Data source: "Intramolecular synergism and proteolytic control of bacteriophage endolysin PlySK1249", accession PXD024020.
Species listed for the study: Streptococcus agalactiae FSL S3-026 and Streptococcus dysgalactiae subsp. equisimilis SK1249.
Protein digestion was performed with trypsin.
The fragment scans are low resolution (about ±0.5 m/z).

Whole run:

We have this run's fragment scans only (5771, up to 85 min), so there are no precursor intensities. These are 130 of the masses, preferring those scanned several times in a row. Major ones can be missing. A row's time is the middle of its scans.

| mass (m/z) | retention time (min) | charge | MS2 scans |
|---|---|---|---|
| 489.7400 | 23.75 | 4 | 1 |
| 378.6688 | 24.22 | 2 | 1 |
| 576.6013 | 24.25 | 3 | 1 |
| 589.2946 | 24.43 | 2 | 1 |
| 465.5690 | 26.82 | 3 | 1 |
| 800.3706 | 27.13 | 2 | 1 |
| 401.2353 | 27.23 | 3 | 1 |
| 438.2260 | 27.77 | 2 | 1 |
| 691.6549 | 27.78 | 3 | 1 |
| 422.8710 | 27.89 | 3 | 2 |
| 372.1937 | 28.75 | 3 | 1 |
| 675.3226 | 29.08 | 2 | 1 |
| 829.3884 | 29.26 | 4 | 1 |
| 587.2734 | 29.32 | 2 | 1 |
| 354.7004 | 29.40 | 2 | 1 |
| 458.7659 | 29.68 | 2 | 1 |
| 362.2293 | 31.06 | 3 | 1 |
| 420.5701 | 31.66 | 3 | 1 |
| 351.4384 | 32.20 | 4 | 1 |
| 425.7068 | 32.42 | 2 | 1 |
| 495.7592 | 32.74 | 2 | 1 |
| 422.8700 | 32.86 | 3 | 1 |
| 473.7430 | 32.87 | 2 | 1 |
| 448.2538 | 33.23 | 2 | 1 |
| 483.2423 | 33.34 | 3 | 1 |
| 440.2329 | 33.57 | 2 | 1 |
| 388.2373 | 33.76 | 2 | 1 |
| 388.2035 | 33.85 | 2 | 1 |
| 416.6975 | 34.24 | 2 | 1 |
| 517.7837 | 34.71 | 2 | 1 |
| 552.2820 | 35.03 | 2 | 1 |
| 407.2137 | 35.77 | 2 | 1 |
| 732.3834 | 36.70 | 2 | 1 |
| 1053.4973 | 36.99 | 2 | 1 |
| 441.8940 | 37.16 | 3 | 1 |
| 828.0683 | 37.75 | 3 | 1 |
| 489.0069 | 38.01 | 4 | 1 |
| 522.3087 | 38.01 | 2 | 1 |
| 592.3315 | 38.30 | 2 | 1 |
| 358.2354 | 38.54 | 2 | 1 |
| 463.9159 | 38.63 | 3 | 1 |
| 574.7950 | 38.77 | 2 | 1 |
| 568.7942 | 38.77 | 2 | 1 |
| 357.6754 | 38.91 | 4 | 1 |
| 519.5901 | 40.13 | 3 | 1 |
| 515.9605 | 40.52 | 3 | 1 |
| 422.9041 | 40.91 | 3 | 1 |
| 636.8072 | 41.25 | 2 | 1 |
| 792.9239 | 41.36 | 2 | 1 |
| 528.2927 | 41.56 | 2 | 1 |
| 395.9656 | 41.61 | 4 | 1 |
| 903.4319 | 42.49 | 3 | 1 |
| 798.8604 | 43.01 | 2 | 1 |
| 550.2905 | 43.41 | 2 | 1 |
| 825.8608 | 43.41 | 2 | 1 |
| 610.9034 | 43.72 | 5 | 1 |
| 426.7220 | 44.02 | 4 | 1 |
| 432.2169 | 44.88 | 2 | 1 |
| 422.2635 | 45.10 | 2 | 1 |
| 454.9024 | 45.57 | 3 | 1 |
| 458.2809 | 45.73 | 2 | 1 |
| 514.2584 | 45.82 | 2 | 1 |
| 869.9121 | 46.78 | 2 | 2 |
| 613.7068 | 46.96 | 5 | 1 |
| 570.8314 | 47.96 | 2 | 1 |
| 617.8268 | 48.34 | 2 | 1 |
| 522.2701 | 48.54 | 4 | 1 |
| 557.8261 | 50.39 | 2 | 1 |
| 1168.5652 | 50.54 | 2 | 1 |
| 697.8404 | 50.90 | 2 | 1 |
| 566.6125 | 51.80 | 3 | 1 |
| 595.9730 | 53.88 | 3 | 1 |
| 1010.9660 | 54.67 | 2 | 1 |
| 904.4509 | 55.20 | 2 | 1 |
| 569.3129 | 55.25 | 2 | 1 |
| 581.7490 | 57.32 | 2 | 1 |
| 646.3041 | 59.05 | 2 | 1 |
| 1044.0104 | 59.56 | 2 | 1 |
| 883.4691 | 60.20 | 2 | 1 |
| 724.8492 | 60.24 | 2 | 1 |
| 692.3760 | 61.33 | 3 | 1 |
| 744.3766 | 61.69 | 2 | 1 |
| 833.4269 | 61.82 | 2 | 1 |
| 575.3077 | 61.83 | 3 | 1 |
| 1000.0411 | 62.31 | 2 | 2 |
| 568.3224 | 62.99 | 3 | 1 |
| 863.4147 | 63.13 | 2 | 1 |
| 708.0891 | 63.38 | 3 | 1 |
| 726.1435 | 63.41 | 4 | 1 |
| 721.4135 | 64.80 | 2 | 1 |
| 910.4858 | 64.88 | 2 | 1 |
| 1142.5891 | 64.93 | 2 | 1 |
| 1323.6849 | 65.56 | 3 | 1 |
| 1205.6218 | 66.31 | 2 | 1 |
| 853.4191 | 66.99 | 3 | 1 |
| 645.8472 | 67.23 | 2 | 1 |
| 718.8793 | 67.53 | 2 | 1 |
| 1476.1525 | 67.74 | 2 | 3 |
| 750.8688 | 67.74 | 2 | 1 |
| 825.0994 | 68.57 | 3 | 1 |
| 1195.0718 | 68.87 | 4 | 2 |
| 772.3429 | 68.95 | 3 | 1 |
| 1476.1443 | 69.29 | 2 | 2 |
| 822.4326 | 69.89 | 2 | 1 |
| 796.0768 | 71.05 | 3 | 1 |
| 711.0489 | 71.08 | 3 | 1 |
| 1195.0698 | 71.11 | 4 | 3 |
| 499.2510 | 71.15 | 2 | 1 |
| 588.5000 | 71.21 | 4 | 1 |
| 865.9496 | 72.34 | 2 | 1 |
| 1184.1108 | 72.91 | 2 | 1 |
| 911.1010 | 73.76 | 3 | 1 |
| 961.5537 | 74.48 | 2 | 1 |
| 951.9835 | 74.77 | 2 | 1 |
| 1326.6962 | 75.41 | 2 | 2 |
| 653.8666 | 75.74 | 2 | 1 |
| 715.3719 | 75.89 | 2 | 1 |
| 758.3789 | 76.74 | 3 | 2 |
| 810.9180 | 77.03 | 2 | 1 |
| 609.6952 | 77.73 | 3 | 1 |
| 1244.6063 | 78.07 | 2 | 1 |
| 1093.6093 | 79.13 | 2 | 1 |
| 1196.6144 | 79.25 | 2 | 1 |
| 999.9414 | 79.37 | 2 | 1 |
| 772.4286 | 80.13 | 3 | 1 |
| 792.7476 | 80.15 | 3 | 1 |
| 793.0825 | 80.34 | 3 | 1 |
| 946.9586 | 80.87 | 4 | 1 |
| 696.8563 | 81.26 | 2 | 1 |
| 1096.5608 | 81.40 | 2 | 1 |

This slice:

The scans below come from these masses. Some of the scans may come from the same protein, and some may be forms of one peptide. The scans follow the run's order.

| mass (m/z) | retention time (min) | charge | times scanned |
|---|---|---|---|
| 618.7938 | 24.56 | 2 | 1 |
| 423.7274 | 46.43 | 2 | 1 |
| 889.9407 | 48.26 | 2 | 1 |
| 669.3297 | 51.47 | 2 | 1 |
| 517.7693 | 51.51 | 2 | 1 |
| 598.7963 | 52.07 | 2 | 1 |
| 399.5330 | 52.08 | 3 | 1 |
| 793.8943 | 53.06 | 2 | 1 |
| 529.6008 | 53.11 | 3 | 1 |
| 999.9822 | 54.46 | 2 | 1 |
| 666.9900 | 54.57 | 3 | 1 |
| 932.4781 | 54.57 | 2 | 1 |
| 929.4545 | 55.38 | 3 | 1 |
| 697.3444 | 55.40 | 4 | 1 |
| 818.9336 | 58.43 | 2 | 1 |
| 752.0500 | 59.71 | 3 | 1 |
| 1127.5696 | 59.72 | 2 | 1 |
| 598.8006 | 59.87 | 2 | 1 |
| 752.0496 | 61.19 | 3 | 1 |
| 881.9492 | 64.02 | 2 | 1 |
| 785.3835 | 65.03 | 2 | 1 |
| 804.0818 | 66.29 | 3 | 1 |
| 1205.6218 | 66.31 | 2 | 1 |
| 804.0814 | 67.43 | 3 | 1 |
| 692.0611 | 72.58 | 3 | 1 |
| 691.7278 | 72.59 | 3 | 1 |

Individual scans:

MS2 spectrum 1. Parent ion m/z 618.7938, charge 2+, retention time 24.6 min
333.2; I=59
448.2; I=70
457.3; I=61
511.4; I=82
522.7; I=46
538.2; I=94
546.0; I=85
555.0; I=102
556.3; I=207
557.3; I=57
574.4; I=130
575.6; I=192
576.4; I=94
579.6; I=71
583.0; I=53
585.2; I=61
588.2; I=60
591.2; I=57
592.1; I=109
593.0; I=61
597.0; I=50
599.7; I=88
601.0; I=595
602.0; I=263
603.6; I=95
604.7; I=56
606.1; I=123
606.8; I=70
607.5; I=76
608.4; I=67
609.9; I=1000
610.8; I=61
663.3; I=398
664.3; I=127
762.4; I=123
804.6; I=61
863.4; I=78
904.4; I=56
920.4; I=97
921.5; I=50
Interpreted peaks:
* 333.2 = y3 +GTR
* 448.2 = y4 +D
* 663.3 = y6 +SQ
* 762.4 = y7 +V
* 863.4 = y8 +T
* 920.4 = y9 +G
* 511.4 = y10++ +T
* 555.0 = y11++ +S
* 574.4 = b7
* 904.4 = b10 +SQD
* 457.3 = b6-H2O
* 556.3 = b7-H2O
* 609.9 = p-H2O++
* 664.3 = y6 iso1
* 921.5 = y9 iso1
Proposed peptide: AGSTGTVSQDGTR
Confidence: secure, 99%
Other contenders: none in contention
From: ABC transporter, substrate-binding protein (NCTC8181_00227, A0A7Z7P2E2)

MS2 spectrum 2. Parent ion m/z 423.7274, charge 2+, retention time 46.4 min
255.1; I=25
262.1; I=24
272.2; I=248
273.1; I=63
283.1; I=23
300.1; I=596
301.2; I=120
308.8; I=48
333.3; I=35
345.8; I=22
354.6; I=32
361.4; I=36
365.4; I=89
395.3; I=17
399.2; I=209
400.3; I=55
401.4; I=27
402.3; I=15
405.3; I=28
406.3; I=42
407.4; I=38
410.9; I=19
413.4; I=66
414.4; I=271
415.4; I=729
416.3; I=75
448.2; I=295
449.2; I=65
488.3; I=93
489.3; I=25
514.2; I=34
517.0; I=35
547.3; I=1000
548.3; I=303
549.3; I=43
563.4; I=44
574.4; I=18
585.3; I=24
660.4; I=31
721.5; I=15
Interpreted peaks:
* 333.3 = y2 +WK
* 448.2 = y3 +D
* 547.3 = y4 +V
* 660.4 = y5 +I
* 300.1 = b3 +EGI
* 399.2 = b4 +V
* 514.2 = b5 +D
* 272.2 = a3
* 414.4 = p-H2O++
* 400.3 = b4 iso1
* 449.2 = y3 iso1
* 548.3 = y4 iso1
Proposed peptide: EGIVDWK
Confidence: favoured, 70%
Other contenders: none in contention
From: PTS system N-acetylgalactosamine-specific transporter subunit IIA (manX, A0A9X5R291), if the peptide is right

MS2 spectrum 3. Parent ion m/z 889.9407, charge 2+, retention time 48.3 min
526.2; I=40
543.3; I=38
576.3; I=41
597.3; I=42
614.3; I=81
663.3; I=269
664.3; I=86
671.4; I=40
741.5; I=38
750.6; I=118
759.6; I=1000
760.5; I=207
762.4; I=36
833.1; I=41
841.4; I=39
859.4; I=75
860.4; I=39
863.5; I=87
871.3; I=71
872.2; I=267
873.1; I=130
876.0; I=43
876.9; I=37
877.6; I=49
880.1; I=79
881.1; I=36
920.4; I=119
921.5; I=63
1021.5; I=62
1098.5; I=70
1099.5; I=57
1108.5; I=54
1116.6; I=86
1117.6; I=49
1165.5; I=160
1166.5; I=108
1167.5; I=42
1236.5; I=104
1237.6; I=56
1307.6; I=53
Compared with scan 1, this peptide measures about 542.29 Da heavier. The peaks in common include that scan's y6, y7, y8 and y9. Moved by the same mass: scan 1's b7 to 1116.6 (b12 here).
Interpreted peaks:
* 576.3 = y5
* 663.3 = y6 +S
* 762.4 = y7 +V
* 863.5 = y8 +T
* 920.4 = y9 +G
* 1021.5 = y10 +T
* 1108.5 = y11 +S
* 1165.5 = y12 +G
* 1236.5 = y13 +A
* 1307.6 = y14 +A
* 759.6 = y16++ +PL
* 833.1 = y17++ +F
* 543.3 = b5
* 614.3 = b6 +A
* 671.4 = b7 +G
* 859.4 = b9 +ST
* 1116.6 = b12 +GTV
* 750.6 = y16-H2O++
* 526.2 = b5-NH3
* 597.3 = b6-NH3
* 741.5 = b8-NH3
* 841.4 = b9-H2O
* 1098.5 = b12-H2O
* 664.3 = y6 iso1
* 860.4 = b9 iso1
* 921.5 = y9 iso1
* 1117.6 = b12 iso1
* 1166.5 = y12 iso1
* 1237.6 = y13 iso1
Proposed peptide: NFPLAAGSTGTVSQDGTR
Confidence: secure, 99%
Other contenders: none in contention
From: ABC transporter, substrate-binding protein (NCTC8181_00227, A0A7Z7P2E2)

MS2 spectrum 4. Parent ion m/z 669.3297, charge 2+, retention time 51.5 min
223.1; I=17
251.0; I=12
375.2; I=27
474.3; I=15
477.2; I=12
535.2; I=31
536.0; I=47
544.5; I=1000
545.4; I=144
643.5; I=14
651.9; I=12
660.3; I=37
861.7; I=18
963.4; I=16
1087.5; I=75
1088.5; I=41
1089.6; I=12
Interpreted peaks:
* 375.2 = y3 +TVR
* 474.3 = y4 +V
* 1087.5 = y9
* 544.5 = y9++
* 963.4 = b8
* 535.2 = y9-H2O++
* 223.1 = a2
* 1088.5 = y9 iso1
Proposed peptide: SYPDNTWVTVR
Confidence: probable, 90%
Other contenders: none in contention
From: ABC transporter, substrate-binding protein (NCTC8181_00227, A0A7Z7P2E2)

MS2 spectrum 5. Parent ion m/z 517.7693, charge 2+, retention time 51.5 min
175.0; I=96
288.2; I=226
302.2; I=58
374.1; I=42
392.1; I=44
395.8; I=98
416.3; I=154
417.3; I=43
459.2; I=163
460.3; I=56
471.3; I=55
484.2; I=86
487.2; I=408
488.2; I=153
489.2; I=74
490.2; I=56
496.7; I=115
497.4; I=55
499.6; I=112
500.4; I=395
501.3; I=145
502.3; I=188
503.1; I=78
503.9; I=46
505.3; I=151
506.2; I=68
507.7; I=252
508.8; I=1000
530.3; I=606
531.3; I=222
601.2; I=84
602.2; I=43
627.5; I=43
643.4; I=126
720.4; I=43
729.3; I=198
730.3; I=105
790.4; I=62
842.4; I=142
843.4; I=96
Interpreted peaks:
* 175.0 = y1 +R
* 288.2 = y2 +L
* 416.3 = y3 +Q
* 530.3 = y4 +N
* 643.4 = y5 +I
* 790.4 = y6 +F
* 395.8 = y6++
* 392.1 = b3 +EDF
* 505.3 = b4 +I
* 374.1 = b3-H2O
* 487.2 = b4-H2O
* 601.2 = b5-H2O
* 729.3 = b6-H2O
* 842.4 = b7-H2O
* 508.8 = p-H2O++
* 417.3 = y3 iso1
* 488.2 = b4-H2O iso1
* 506.2 = b4 iso1
* 531.3 = y4 iso1
Proposed peptide: EDFINQLR
Confidence: secure, 99%
Other contenders: none in contention
From: Phage protein (NCTC9828_01435, A0AB74H626)

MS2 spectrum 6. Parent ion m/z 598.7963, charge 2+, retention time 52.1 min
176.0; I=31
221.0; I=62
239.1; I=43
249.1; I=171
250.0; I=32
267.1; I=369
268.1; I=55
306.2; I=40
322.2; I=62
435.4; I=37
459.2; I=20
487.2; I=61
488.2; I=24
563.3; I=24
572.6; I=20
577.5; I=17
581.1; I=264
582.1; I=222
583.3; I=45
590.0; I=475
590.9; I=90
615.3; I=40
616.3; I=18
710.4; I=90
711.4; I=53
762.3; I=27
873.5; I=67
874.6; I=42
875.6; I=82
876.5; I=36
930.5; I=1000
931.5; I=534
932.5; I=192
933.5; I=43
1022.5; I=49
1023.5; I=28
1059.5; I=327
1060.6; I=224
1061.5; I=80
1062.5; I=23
Interpreted peaks:
* 322.2 = y2 +FR
* 435.4 = y3 +I
* 710.4 = y5 +QF
* 873.5 = y6 +Y
* 930.5 = y7 +G
* 1059.5 = y8 +E
* 267.1 = b2 +HE
* 487.2 = b4 +GY
* 615.3 = b5 +Q
* 762.3 = b6 +F
* 875.6 = b7 +I
* 1022.5 = b8 +F
* 249.1 = b2-H2O
* 306.2 = b3-H2O
* 239.1 = a2
* 459.2 = a4
* 590.0 = p-H2O++
* 488.2 = b4 iso1
* 616.3 = b5 iso1
* 711.4 = y5 iso1
* 874.6 = y6 iso1
* 876.5 = b7 iso1
* 931.5 = y7 iso1
* 1023.5 = b8 iso1
* 1060.6 = y8 iso1
Proposed peptide: HEGYQFIFR
Confidence: secure, 99%
Other contenders: none in contention
From: ABC transporter, substrate-binding protein (NCTC8181_00227, A0A7Z7P2E2)

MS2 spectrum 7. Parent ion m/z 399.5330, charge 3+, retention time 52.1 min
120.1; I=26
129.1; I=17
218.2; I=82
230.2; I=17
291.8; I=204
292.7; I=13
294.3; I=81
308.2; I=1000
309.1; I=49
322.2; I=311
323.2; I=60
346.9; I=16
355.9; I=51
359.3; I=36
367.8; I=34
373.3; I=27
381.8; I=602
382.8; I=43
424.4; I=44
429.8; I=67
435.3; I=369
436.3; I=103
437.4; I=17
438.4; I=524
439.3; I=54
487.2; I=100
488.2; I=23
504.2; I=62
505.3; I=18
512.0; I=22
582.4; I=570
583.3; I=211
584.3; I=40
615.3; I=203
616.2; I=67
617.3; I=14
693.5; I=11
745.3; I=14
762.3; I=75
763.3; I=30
The same neutral mass as scan 6, at another charge and at about the same time. Shared peaks include scan 6's b4, b5, b6, y2 and y3.
Interpreted peaks:
* 322.2 = y2 +FR
* 435.3 = y3 +I
* 218.2 = y3++
* 582.4 = y4 +F
* 291.8 = y4++
* 355.9 = y5++ +Q
* 487.2 = b4
* 615.3 = b5 +Q
* 308.2 = b5++
* 762.3 = b6 +F
* 381.8 = b6++
* 438.4 = b7++ +I
* 512.0 = b8++ +F
* 120.1 = immonium F
* 436.3 = y3 iso1
* 488.2 = b4 iso1
* 583.3 = y4 iso1
* 616.2 = b5 iso1
* 763.3 = b6 iso1
Proposed peptide: HEGYQFIFR
Confidence: secure, 99%
Other contenders: none in contention
From: ABC transporter, substrate-binding protein (NCTC8181_00227, A0A7Z7P2E2)

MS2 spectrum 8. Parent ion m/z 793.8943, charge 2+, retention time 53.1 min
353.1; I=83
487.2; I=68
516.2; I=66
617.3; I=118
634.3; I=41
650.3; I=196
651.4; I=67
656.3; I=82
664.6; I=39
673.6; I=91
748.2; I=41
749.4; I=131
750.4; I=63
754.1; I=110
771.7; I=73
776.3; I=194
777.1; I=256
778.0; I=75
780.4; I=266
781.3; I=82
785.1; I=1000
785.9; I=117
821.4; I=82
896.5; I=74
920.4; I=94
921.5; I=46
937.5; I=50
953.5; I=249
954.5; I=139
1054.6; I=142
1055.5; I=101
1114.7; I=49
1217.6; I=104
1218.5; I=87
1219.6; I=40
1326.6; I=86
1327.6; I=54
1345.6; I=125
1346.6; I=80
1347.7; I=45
Interpreted peaks:
* 487.2 = y4
* 650.3 = y5 +Y
* 749.4 = y6 +V
* 896.5 = y7 +F
* 953.5 = y8 +G
* 1054.6 = y9 +T
* 1217.6 = y10 +Y
* 1345.6 = y11 +Q
* 673.6 = y11++
* 634.3 = b5
* 937.5 = b8 +GFV
* 353.1 = b3-NH3
* 516.2 = b4-NH3
* 617.3 = b5-NH3
* 821.4 = b7-NH3
* 920.4 = b8-NH3
* 1326.6 = b11-NH3
* 785.1 = p-H2O++
* 651.4 = y5 iso1
* 750.4 = y6 iso1
* 921.5 = b8-NH3 iso1
* 954.5 = y8 iso1
* 1055.5 = y9 iso1
* 1218.5 = y10 iso1
* 1346.6 = y11 iso1
Proposed peptide: QIQYTGFVYNEPK
Confidence: secure, 99%
Other contenders: none in contention
From: ABC transporter, substrate-binding protein (NCTC8181_00227, A0A7Z7P2E2)

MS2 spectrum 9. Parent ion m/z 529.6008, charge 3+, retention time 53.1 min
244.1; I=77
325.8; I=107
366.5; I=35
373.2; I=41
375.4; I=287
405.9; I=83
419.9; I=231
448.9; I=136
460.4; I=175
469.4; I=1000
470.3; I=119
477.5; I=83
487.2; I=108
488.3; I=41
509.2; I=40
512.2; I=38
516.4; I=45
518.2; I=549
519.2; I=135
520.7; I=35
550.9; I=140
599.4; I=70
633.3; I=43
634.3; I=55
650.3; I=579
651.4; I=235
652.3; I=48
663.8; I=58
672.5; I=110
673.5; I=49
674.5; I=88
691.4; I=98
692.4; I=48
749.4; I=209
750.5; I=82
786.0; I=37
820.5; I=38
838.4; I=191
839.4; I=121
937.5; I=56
Same neutral mass as scan 8, at another charge and at about the same time. Recurring here: that scan's b5, b8, y4, y5 and y6.
Interpreted peaks:
* 373.2 = y3 +EPK
* 487.2 = y4 +N
* 650.3 = y5 +Y
* 325.8 = y5++
* 749.4 = y6 +V
* 375.4 = y6++
* 448.9 = y7++ +F
* 477.5 = y8++ +G
* 634.3 = b5
* 691.4 = b6 +G
* 838.4 = b7 +F
* 419.9 = b7++
* 937.5 = b8 +V
* 469.4 = b8++
* 550.9 = b9++ +Y
* 672.5 = b11++ +NE
* 633.3 = y5-NH3
* 820.5 = b7-H2O
* 460.4 = b8-H2O++
* 488.3 = y4 iso1
* 651.4 = y5 iso1
* 692.4 = b6 iso1
* 750.5 = y6 iso1
* 839.4 = b7 iso1
Proposed peptide: QIQYTGFVYNEPK
Confidence: secure, 99%
Other contenders: none in contention
From: ABC transporter, substrate-binding protein (NCTC8181_00227, A0A7Z7P2E2)

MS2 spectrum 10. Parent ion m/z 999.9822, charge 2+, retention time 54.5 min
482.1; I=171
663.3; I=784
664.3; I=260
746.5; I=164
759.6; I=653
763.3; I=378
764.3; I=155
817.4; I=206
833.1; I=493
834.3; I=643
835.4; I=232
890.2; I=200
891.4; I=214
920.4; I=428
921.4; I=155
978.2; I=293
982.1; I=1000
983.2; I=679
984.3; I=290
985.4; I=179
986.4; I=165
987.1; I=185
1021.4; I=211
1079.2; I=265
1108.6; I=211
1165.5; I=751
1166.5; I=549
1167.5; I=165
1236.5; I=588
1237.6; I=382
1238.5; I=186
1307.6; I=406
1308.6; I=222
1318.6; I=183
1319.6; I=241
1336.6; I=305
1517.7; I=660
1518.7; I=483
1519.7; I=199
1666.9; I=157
Relative to scan 3, the neutral mass is about 220.08 Da heavier. Recurring here: that scan's y9, y10, y11, y12, y13, y14, y16++ and y17++. Moved by the same mass: that scan's b5 to 763.3 (b7 here), b6 to 834.3 (b8 here), b7 to 891.4 (b9 here), b12 to 1336.6 (b14 here).
Interpreted peaks:
* 663.3 = y6
* 920.4 = y9 +GTV
* 1021.4 = y10 +T
* 1108.6 = y11 +S
* 1165.5 = y12 +G
* 1236.5 = y13 +A
* 1307.6 = y14 +A
* 1517.7 = y16 +PL
* 759.6 = y16++
* 833.1 = y17++ +F
* 890.2 = y18++ +N
* 482.1 = b4
* 763.3 = b7 +PLA
* 834.3 = b8 +A
* 891.4 = b9 +G
* 1336.6 = b14
* 1666.9 = b17 +SQD
* 817.4 = b8-NH3
* 1318.6 = b14-H2O
* 1319.6 = b14-NH3
* 764.3 = b7 iso1
* 835.4 = b8 iso1
* 921.4 = y9 iso1
* 1166.5 = y12 iso1
* 1308.6 = y14 iso1
* 1518.7 = y16 iso1
Proposed peptide: GYNFPLAAGSTGTVSQDGTR
Confidence: secure, 99%
Other contenders: none in contention
From: ABC transporter, substrate-binding protein (NCTC8181_00227, A0A7Z7P2E2)

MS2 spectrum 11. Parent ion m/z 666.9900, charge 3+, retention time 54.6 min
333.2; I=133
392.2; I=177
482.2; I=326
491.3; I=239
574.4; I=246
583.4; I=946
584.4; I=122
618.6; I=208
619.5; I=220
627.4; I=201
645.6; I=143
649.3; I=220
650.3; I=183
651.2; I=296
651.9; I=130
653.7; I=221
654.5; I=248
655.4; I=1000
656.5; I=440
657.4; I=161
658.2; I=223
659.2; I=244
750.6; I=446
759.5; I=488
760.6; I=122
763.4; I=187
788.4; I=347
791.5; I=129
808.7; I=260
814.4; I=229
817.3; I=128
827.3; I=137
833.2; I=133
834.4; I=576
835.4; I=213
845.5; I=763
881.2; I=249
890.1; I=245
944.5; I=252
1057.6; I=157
Same neutral mass as scan 10, at another charge and at about the same time. Recurring here: that scan's b4, b7, y16++, y17++ and y18++.
Interpreted peaks:
* 333.2 = y3 +GTR
* 583.4 = y12++
* 618.6 = y13++ +A
* 654.5 = y14++ +A
* 759.5 = y16++ +PL
* 833.2 = y17++ +F
* 890.1 = y18++ +N
* 482.2 = b4
* 763.4 = b7 +PLA
* 619.5 = b13++
* 574.4 = y12-H2O++
* 817.3 = b8-NH3
* 834.4 = b8 or b17++
Proposed peptide: GYNFPLAAGSTGTVSQDGTR
Confidence: probable, 90%
Other contenders: none in contention
From: ABC transporter, substrate-binding protein (NCTC8181_00227, A0A7Z7P2E2)

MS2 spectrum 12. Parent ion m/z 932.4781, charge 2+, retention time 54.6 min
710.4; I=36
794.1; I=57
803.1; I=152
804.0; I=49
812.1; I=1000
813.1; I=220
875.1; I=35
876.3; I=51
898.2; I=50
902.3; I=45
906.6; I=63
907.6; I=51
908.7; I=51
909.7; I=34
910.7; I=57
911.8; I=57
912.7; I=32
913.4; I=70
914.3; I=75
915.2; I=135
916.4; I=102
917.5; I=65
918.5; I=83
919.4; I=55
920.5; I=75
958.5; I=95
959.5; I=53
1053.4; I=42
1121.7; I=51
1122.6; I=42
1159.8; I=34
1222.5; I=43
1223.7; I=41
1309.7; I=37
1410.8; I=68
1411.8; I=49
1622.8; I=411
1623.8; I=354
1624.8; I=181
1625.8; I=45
Interpreted peaks:
* 710.4 = y6
* 958.5 = y8 +FT
* 1121.7 = y9 +Y
* 1222.5 = y10 +T
* 1309.7 = y11 +S
* 1410.8 = y12 +T
* 1622.8 = y14 +PD
* 812.1 = y14++
* 876.3 = y15++ +K
* 906.6 = b8
* 1053.4 = b9 +F
* 803.1 = y14-H2O++
* 959.5 = y8 iso1
* 1122.6 = y9 iso1
* 1411.8 = y12 iso1
* 1623.8 = y14 iso1
Proposed peptide: LKPDTSTYFTSLAYEK
Confidence: secure, 99%
Other contenders: none in contention
From: ABC transporter, substrate-binding protein (NCTC8181_00227, A0A7Z7P2E2)

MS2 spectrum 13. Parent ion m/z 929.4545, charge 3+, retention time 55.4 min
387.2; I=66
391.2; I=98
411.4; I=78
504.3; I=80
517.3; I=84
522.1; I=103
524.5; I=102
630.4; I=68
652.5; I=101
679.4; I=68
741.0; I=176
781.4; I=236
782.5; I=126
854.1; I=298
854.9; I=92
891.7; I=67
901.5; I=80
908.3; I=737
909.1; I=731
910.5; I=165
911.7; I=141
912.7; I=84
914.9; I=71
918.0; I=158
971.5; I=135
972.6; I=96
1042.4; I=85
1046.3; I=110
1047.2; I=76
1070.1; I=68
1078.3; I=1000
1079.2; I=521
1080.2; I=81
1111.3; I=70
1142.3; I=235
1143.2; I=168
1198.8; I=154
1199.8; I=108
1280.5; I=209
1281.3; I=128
Interpreted peaks:
* 679.4 = y5
* 971.5 = y7 +YE
* 1042.4 = y8 +A
* 1078.3 = y18++
* 1142.3 = y19++ +K
* 1198.8 = y20++ +L
* 1280.5 = y21++ +Y
* 854.1 = y21+++
* 391.2 = b3 +VQY
* 504.3 = b4 +L
* 908.3 = b16++
* 972.6 = y7 iso1
Proposed peptide: VQYLKPDTSTYFTSLAYEKEM[Oxidation]QK
Confidence: probable, 90%
Other contenders: none in contention
From: ABC transporter, substrate-binding protein (NCTC8181_00227, A0A7Z7P2E2)

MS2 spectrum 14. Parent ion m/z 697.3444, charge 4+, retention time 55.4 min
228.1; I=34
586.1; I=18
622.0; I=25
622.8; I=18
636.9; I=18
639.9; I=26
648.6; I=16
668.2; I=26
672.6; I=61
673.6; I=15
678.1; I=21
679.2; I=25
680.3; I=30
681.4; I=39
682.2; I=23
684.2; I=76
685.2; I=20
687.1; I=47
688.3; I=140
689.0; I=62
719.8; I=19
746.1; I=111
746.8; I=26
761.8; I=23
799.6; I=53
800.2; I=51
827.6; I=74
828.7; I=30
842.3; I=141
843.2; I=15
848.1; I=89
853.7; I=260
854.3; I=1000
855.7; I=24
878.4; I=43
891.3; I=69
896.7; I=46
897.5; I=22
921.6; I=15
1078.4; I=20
Interpreted peaks:
* 679.2 = y5
* 622.0 = y10++
* 672.6 = y11++ +T
* 746.1 = y12++ +F
* 827.6 = y13++ +Y
* 761.8 = y19+++
* 799.6 = y20+++ +L
* 853.7 = y21+++ +Y
* 896.7 = y22+++ +Q
* 228.1 = b2 +VQ
* 639.9 = b11-H2O++
* 848.1 = y21-H2O+++ or y21-NH3+++
Proposed peptide: VQYLKPDTSTYFTSLAYEKEM[Oxidation]QK
Confidence: secure, 99%
Other contenders: none in contention
From: ABC transporter, substrate-binding protein (NCTC8181_00227, A0A7Z7P2E2)

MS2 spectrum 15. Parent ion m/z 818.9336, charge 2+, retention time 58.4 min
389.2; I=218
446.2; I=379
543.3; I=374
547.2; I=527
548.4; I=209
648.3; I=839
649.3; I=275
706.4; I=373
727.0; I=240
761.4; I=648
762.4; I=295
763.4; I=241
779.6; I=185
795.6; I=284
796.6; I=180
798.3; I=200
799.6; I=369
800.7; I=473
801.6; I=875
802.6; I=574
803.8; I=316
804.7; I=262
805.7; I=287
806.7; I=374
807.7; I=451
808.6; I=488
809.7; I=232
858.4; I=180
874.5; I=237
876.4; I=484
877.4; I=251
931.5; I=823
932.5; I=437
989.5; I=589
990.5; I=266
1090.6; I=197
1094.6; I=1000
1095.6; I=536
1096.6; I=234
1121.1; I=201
Interpreted peaks:
* 389.2 = y3 +NQK
* 446.2 = y4 +G
* 547.2 = y5 +T
* 648.3 = y6 +T
* 761.4 = y7 +L
* 874.5 = y8 +L
* 931.5 = y9 +G
* 1094.6 = y10 +Y
* 727.0 = y14++
* 543.3 = b6
* 706.4 = b7 +Y
* 763.4 = b8 +G
* 876.4 = b9 +L
* 989.5 = b10 +L
* 1090.6 = b11 +T
* 858.4 = b9-H2O
* 548.4 = y5 iso1
* 649.3 = y6 iso1
* 877.4 = b9 iso1
* 932.5 = y9 iso1
* 990.5 = b10 iso1
* 1095.6 = y10 iso1
Proposed peptide: IADSGVYGLLTTGNQK
Confidence: secure, 99%
Other contenders: none in contention
From: ABC transporter, substrate-binding protein (NCTC8181_00227, A0A7Z7P2E2)

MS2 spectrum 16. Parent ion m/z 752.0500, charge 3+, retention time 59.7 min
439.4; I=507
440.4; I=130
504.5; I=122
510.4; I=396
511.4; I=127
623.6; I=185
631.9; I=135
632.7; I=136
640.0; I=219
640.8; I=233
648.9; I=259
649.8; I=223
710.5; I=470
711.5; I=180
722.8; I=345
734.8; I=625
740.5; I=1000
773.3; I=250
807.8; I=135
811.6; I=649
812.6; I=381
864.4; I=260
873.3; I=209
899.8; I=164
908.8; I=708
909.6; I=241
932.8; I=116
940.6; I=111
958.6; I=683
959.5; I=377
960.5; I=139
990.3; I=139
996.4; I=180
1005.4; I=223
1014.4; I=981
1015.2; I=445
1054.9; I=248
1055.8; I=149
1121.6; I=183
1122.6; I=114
Compared with scan 12, the neutral mass is about 390.19 Da heavier. The peaks in common include scan 12's y6, y8 and y9.
Interpreted peaks:
* 439.4 = y3 +YEK
* 510.4 = y4 +A
* 623.6 = y5 +L
* 710.5 = y6 +S
* 811.6 = y7 +T
* 958.6 = y8 +F
* 1121.6 = y9 +Y
* 932.8 = y16++
* 1014.4 = y17++ +Y
* 504.5 = b4
* 648.9 = b11++
* 722.8 = b12++ +F
* 773.3 = b13++ +T
* 873.3 = b15++ +SL
* 908.8 = b16++ +A
* 990.3 = b17++ +Y
* 1054.9 = b18++ +E
* 940.6 = y8-H2O
* 640.0 = b11-H2O++
* 899.8 = b16-H2O++
* 440.4 = y3 iso1
* 511.4 = y4 iso1
* 812.6 = y7 iso1
* 959.5 = y8 iso1
* 1122.6 = y9 iso1
Proposed peptide: VQYLKPDTSTYFTSLAYEK
Confidence: secure, 99%
Other contenders: none in contention
From: ABC transporter, substrate-binding protein (NCTC8181_00227, A0A7Z7P2E2)

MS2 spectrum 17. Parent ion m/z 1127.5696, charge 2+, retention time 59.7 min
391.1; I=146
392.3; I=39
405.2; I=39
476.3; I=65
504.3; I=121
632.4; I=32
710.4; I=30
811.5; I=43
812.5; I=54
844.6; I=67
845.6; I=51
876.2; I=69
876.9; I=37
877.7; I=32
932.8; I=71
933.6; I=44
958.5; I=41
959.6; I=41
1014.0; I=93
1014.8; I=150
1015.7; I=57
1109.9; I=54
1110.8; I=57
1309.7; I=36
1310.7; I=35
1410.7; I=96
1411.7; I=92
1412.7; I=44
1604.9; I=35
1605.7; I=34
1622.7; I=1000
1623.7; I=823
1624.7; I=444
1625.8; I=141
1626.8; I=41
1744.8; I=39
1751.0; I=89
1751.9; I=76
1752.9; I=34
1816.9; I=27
Same neutral mass as scan 16, at another charge and at about the same time. Recurring here: scan 16's b4, y6, y7, y8, y16++ and y17++.
Interpreted peaks:
* 710.4 = y6
* 811.5 = y7 +T
* 958.5 = y8 +F
* 1309.7 = y11 +STY
* 1410.7 = y12 +T
* 1622.7 = y14 +PD
* 1751.0 = y15 +K
* 876.2 = y15++
* 932.8 = y16++ +L
* 1014.0 = y17++ +Y
* 391.1 = b3 +VQY
* 504.3 = b4 +L
* 632.4 = b5 +K
* 844.6 = b7 +PD
* 1744.8 = b15
* 1604.9 = y14-H2O
* 476.3 = a4
* 392.3 = b3 iso1
* 1310.7 = y11 iso1
* 1411.7 = y12 iso1
* 1623.7 = y14 iso1
* 1751.9 = y15 iso1
Proposed peptide: VQYLKPDTSTYFTSLAYEK
Confidence: secure, 99%
Other contenders: none in contention
From: ABC transporter, substrate-binding protein (NCTC8181_00227, A0A7Z7P2E2)

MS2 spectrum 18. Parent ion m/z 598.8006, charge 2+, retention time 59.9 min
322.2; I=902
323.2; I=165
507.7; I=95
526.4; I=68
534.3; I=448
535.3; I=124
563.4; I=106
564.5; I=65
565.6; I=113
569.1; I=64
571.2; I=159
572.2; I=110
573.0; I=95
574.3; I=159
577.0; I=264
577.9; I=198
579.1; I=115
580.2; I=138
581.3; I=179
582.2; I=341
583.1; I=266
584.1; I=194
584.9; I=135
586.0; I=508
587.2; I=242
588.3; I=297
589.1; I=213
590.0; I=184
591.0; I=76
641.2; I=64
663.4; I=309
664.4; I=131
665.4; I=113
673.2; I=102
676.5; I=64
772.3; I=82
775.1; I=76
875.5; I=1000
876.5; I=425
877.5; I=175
Interpreted peaks:
* 322.2 = y2 +FR
* 582.2 = y4 +FI
* 875.5 = b7
* 876.5 = b7 iso1
Proposed peptide: HEGYQFIFR
Confidence: uncertain, 60%
Other contenders: none in contention
From: ABC transporter, substrate-binding protein (NCTC8181_00227, A0A7Z7P2E2), if the peptide is right

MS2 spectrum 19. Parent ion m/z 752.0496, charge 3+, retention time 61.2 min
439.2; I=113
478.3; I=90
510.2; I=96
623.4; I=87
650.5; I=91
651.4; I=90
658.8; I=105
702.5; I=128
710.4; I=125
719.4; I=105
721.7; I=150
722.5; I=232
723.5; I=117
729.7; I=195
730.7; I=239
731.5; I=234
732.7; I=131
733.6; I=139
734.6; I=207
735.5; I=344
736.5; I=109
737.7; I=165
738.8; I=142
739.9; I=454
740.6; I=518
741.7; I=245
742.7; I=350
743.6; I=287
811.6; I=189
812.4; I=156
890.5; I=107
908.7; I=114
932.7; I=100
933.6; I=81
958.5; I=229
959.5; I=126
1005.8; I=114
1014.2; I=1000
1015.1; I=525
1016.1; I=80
Same precursor as scan 16. Recurring here: that scan's y3, y4, y5, y6, y7, y8, y16++ and y17++.
Interpreted peaks:
* 439.2 = y3 +YEK
* 510.2 = y4 +A
* 623.4 = y5 +L
* 710.4 = y6 +S
* 811.6 = y7 +T
* 958.5 = y8 +F
* 932.7 = y16++
* 1014.2 = y17++ +Y
* 719.4 = y18+++ +Q
* 722.5 = b12++
* 908.7 = b16++
* 959.5 = y8 iso1
Proposed peptide: VQYLKPDTSTYFTSLAYEK
Confidence: secure, 99%
Other contenders: none in contention
From: ABC transporter, substrate-binding protein (NCTC8181_00227, A0A7Z7P2E2)

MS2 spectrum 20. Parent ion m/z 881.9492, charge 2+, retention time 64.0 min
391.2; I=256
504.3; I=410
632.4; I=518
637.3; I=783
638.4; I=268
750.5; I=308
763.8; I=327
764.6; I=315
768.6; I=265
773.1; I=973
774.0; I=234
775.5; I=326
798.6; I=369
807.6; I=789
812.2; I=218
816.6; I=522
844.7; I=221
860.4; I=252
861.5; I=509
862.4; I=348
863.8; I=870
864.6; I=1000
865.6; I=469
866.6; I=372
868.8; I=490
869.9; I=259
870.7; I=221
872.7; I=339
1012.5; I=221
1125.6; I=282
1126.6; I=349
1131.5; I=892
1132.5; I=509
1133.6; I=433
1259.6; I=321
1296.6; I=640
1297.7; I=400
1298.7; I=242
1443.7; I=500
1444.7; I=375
Relative to scan 17, the neutral mass is about 491.24 Da lighter. Shared peaks include that scan's b3, b4 and b5. Moved by the same mass, divided by the ion's charge: that scan's y14 to 1131.5 (y10 here), y15 to 1259.6 (y11 here), y17++ to 768.6 (y13++ here).
Interpreted peaks:
* 1131.5 = y10
* 1259.6 = y11 +K
* 768.6 = y13++ +YL
* 391.2 = b3 +VQY
* 504.3 = b4 +L
* 632.4 = b5 +K
* 1296.6 = b11
* 1443.7 = b12 +F
* 773.1 = b13++ +T
* 816.6 = b14++ +S
* 872.7 = p-H2O++
* 1132.5 = y10 iso1
* 1297.7 = b11 iso1
* 1444.7 = b12 iso1
Proposed peptide: VQYLKPDTSTYFTSL
Confidence: secure, 99%
Other contenders: none in contention
From: ABC transporter, substrate-binding protein (NCTC8181_00227, A0A7Z7P2E2)

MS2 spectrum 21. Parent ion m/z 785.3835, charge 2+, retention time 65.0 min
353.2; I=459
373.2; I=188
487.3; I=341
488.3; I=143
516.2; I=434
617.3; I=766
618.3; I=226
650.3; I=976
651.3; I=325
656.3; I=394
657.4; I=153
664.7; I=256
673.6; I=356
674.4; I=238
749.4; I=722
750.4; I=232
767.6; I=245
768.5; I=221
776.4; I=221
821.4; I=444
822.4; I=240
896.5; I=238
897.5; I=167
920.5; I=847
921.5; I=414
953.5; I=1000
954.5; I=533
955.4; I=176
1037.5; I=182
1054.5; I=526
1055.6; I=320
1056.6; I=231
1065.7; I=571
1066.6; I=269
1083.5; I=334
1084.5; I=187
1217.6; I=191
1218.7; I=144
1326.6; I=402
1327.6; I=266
Compared with scan 8, this peptide measures about 17.02 Da lighter. The peaks in common include scan 8's y4, y5, y6, y7, y8, y9, y10 and y11++. Shifted by that mass: that scan's b5 to 617.3, b8 to 920.5.
Interpreted peaks:
* 373.2 = y3 +EPK
* 487.3 = y4 +N
* 650.3 = y5 +Y
* 749.4 = y6 +V
* 896.5 = y7 +F
* 953.5 = y8 +G
* 1054.5 = y9 +T
* 1217.6 = y10 +Y
* 673.6 = y11++ +Q
* 353.2 = b3 +[Gln->pyro-Glu]-QIQ
* 516.2 = b4 +Y
* 617.3 = b5 +T
* 821.4 = b7 +GF
* 920.5 = b8 +V
* 1083.5 = b9 +Y
* 1326.6 = b11 +NE
* 1037.5 = y9-NH3
* 656.3 = b6-H2O
* 776.4 = p-H2O++
* 618.3 = b5 iso1
* 651.3 = y5 iso1
* 657.4 = b6-H2O iso1
* 750.4 = y6 iso1
* 822.4 = b7 iso1
* 897.5 = y7 iso1
* 921.5 = b8 iso1
* 954.5 = y8 iso1
* 1055.6 = y9 iso1
* 1084.5 = b9 iso1
* 1218.7 = y10 iso1
Proposed peptide: [Gln->pyro-Glu]-QIQYTGFVYNEPK
Confidence: secure, 99%
Other contenders: none in contention
From: ABC transporter, substrate-binding protein (NCTC8181_00227, A0A7Z7P2E2)

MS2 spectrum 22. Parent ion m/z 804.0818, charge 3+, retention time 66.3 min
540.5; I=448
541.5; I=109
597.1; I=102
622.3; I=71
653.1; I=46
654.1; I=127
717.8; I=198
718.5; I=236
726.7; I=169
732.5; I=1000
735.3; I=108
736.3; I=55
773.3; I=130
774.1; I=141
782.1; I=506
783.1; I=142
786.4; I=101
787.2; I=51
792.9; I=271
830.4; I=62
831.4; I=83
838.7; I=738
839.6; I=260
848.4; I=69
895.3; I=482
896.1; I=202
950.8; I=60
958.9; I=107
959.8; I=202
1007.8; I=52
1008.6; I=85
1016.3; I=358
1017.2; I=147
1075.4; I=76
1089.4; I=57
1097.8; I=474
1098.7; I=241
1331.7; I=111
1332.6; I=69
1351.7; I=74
Interpreted peaks:
* 540.5 = y9++
* 654.1 = y11++ +NL
* 717.8 = y12++ +Q
* 782.1 = y13++ +Q
* 838.7 = y14++ +L
* 895.3 = y15++ +L
* 958.9 = y16++ +Q
* 1016.3 = y17++ +N
* 1097.8 = y18++ +Y
* 732.5 = y18+++
* 622.3 = b5
* 735.3 = b6 +L
* 848.4 = b7 +L
* 1331.7 = b11
* 1075.4 = b18++
* 830.4 = b7-H2O
* 831.4 = b7-NH3
* 597.1 = y10++ or y15+++
* 736.3 = b6 iso1
* 1332.6 = b11 iso1
Proposed peptide: SEYNQLLQQNLPVLHIEESR
Confidence: secure, 99%
Other contenders: none in contention
From: ABC transporter, substrate-binding protein (NCTC8181_00227, A0A7Z7P2E2)

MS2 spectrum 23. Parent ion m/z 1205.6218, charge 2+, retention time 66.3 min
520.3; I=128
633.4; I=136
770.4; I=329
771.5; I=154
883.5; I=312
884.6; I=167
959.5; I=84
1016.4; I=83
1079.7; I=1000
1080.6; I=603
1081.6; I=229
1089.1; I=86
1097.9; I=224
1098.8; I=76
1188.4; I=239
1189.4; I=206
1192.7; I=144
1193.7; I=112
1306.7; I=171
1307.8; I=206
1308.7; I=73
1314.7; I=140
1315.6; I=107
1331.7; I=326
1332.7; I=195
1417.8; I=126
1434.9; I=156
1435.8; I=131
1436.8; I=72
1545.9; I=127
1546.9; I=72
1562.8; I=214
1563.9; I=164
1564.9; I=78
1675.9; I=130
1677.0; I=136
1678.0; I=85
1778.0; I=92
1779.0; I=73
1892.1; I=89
Interpreted peaks:
* 520.3 = y4
* 633.4 = y5 +I
* 770.4 = y6 +H
* 883.5 = y7 +L
* 1079.7 = y9 +PV
* 1192.7 = y10 +L
* 1306.7 = y11 +N
* 1434.9 = y12 +Q
* 1562.8 = y13 +Q
* 1675.9 = y14 +L
* 1097.9 = y18++
* 1331.7 = b11
* 1778.0 = b15
* 1417.8 = y12-NH3
* 1545.9 = y13-NH3
* 959.5 = b8-NH3
* 1314.7 = b11-NH3
* 771.5 = y6 iso1
* 884.6 = y7 iso1
* 1080.6 = y9 iso1
* 1193.7 = y10 iso1
* 1315.6 = b11-NH3 iso1
* 1332.7 = b11 iso1
* 1435.8 = y12 iso1
* 1546.9 = y13-NH3 iso1
* 1563.9 = y13 iso1
* 1677.0 = y14 iso1
* 1779.0 = b15 iso1
Proposed peptide: SEYNQLLQQNLPVLHIEESR
Confidence: secure, 99%
Other contenders: none in contention
From: ABC transporter, substrate-binding protein (NCTC8181_00227, A0A7Z7P2E2)

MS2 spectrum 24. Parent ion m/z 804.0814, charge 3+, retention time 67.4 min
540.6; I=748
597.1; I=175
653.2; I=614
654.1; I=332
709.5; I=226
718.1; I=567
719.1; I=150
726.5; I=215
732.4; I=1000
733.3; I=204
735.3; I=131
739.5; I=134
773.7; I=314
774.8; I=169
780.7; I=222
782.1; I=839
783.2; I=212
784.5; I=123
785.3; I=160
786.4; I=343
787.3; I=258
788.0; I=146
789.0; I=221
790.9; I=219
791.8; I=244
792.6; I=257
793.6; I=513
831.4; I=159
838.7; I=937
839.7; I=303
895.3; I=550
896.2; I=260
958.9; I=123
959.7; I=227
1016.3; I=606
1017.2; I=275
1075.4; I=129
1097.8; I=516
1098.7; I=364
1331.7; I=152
Same precursor as scan 22. Recurring here: scan 22's y12++, y13++, y14++, y15++, y16++, y17++, y18++ and y18+++.
Interpreted peaks:
* 540.6 = y9++
* 718.1 = y12++ +QNL
* 782.1 = y13++ +Q
* 838.7 = y14++ +L
* 895.3 = y15++ +L
* 958.9 = y16++ +Q
* 1016.3 = y17++ +N
* 1097.8 = y18++ +Y
* 732.4 = y18+++
* 735.3 = b6
* 1331.7 = b11
* 1075.4 = b18++
* 831.4 = b7-NH3
* 597.1 = y10++ or y15+++
Proposed peptide: SEYNQLLQQNLPVLHIEESR
Confidence: secure, 99%
Other contenders: none in contention
From: ABC transporter, substrate-binding protein (NCTC8181_00227, A0A7Z7P2E2)

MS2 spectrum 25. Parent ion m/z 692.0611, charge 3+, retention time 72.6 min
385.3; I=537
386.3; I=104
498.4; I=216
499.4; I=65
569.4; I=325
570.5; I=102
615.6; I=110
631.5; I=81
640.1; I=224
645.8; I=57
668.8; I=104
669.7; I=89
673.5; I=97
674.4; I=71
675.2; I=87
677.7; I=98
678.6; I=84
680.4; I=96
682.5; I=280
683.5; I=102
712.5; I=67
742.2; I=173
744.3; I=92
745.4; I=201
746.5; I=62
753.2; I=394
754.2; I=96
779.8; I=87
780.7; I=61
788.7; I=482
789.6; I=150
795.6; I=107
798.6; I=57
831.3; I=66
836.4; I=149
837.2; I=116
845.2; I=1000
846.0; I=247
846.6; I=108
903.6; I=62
Interpreted peaks:
* 385.3 = y3 +PLR
* 498.4 = y4 +I
* 569.4 = y5 +A
* 682.5 = y6 +I
* 795.6 = y7 +L
* 640.1 = b12++
* 753.2 = b14++ +LI
* 788.7 = b15++ +A
* 845.2 = b16++ +I
* 386.3 = y3 iso1
* 499.4 = y4 iso1
* 570.5 = y5 iso1
* 683.5 = y6 iso1
Proposed peptide: GHGVMVLDINNQLIAIPLR as its M+1 isotope
Confidence: probable, 85%
Other contenders: none in contention
From: Phage protein (NCTC9828_01435, A0AB74H626)

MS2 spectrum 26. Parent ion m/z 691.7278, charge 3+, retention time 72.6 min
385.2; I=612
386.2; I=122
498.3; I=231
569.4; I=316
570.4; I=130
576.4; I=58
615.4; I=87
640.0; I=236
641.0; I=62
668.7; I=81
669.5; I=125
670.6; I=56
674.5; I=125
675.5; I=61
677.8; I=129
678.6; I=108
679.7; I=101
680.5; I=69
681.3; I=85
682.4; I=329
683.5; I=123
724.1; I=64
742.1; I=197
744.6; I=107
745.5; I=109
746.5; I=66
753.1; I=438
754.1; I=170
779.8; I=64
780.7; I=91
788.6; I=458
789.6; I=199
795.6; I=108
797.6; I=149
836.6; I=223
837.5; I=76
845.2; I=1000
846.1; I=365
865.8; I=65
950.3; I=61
Interpreted peaks:
* 385.2 = y3 +PLR
* 498.3 = y4 +I
* 569.4 = y5 +A
* 682.4 = y6 +I
* 795.6 = y7 +L
* 576.4 = y10++ +NNQ
* 640.0 = b12++
* 753.1 = b14++ +LI
* 788.6 = b15++ +A
* 845.2 = b16++ +I
* 950.3 = b18++ +PL
* 386.2 = y3 iso1
* 570.4 = y5 iso1
* 683.5 = y6 iso1
Proposed peptide: GHGVMVLDINNQLIAIPLR
Confidence: probable, 90%
Other contenders: none in contention
From: Phage protein (NCTC9828_01435, A0AB74H626)

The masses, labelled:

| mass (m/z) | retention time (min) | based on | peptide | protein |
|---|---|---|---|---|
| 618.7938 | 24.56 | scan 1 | AGSTGTVSQDGTR | ABC transporter, substrate-binding protein (A0A7Z7P2E2) |
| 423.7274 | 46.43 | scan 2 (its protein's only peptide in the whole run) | EGIVDWK (uncertain) | manX, if the peptide is right (rests on one peptide) |
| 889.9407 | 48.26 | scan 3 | NFPLAAGSTGTVSQDGTR | ABC transporter, substrate-binding protein (A0A7Z7P2E2) |
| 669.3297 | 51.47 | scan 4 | SYPDNTWVTVR | ABC transporter, substrate-binding protein (A0A7Z7P2E2) |
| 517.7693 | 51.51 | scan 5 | EDFINQLR | Phage protein (A0AB74H626) |
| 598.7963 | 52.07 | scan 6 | HEGYQFIFR | ABC transporter, substrate-binding protein (A0A7Z7P2E2) |
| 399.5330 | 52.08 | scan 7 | HEGYQFIFR | ABC transporter, substrate-binding protein (A0A7Z7P2E2) |
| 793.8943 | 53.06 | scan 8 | QIQYTGFVYNEPK | ABC transporter, substrate-binding protein (A0A7Z7P2E2) |
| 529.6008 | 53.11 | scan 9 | QIQYTGFVYNEPK | ABC transporter, substrate-binding protein (A0A7Z7P2E2) |
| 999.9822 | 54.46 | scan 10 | GYNFPLAAGSTGTVSQDGTR | ABC transporter, substrate-binding protein (A0A7Z7P2E2) |
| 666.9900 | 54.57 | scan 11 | GYNFPLAAGSTGTVSQDGTR | ABC transporter, substrate-binding protein (A0A7Z7P2E2) |
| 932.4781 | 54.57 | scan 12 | LKPDTSTYFTSLAYEK | ABC transporter, substrate-binding protein (A0A7Z7P2E2) |
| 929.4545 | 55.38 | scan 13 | VQYLKPDTSTYFTSLAYEKEM[Oxidation]QK | ABC transporter, substrate-binding protein (A0A7Z7P2E2) |
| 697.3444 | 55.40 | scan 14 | VQYLKPDTSTYFTSLAYEKEM[Oxidation]QK | ABC transporter, substrate-binding protein (A0A7Z7P2E2) |
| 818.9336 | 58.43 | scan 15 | IADSGVYGLLTTGNQK | ABC transporter, substrate-binding protein (A0A7Z7P2E2) |
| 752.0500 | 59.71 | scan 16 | VQYLKPDTSTYFTSLAYEK | ABC transporter, substrate-binding protein (A0A7Z7P2E2) |
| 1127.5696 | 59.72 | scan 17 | VQYLKPDTSTYFTSLAYEK | ABC transporter, substrate-binding protein (A0A7Z7P2E2) |
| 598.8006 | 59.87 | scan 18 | HEGYQFIFR (uncertain) | ABC transporter, substrate-binding protein (A0A7Z7P2E2), if the peptide is right |
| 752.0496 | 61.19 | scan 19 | VQYLKPDTSTYFTSLAYEK | ABC transporter, substrate-binding protein (A0A7Z7P2E2) |
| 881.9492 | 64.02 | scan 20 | VQYLKPDTSTYFTSL | ABC transporter, substrate-binding protein (A0A7Z7P2E2) |
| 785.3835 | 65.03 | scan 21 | [Gln->pyro-Glu]-QIQYTGFVYNEPK | ABC transporter, substrate-binding protein (A0A7Z7P2E2) |
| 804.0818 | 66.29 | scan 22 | SEYNQLLQQNLPVLHIEESR | ABC transporter, substrate-binding protein (A0A7Z7P2E2) |
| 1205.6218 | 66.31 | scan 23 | SEYNQLLQQNLPVLHIEESR | ABC transporter, substrate-binding protein (A0A7Z7P2E2) |
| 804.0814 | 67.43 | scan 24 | SEYNQLLQQNLPVLHIEESR | ABC transporter, substrate-binding protein (A0A7Z7P2E2) |
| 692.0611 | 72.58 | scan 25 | GHGVMVLDINNQLIAIPLR as its M+1 isotope | Phage protein (A0AB74H626) |
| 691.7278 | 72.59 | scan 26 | GHGVMVLDINNQLIAIPLR | Phage protein (A0AB74H626) |

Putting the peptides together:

- Scans 1, 3, 4, 6, 7, 8, 9, 10, 11, 12, 13, 14, 15, 16, 17, 19, 20, 21, 22, 23 and 24: 12 peptides of ABC transporter, substrate-binding protein (NCTC8181_00227, A0A7Z7P2E2). These scans cover residues 100-142, 178-199, 206-232 and 237-256 of its 270 residues. Scan 18 may belong here too.
- Scans 5, 25 and 26: 2 peptides of Phage protein (NCTC9828_01435, A0AB74H626). These scans cover residues 35-53 and 172-179 of its 180 residues.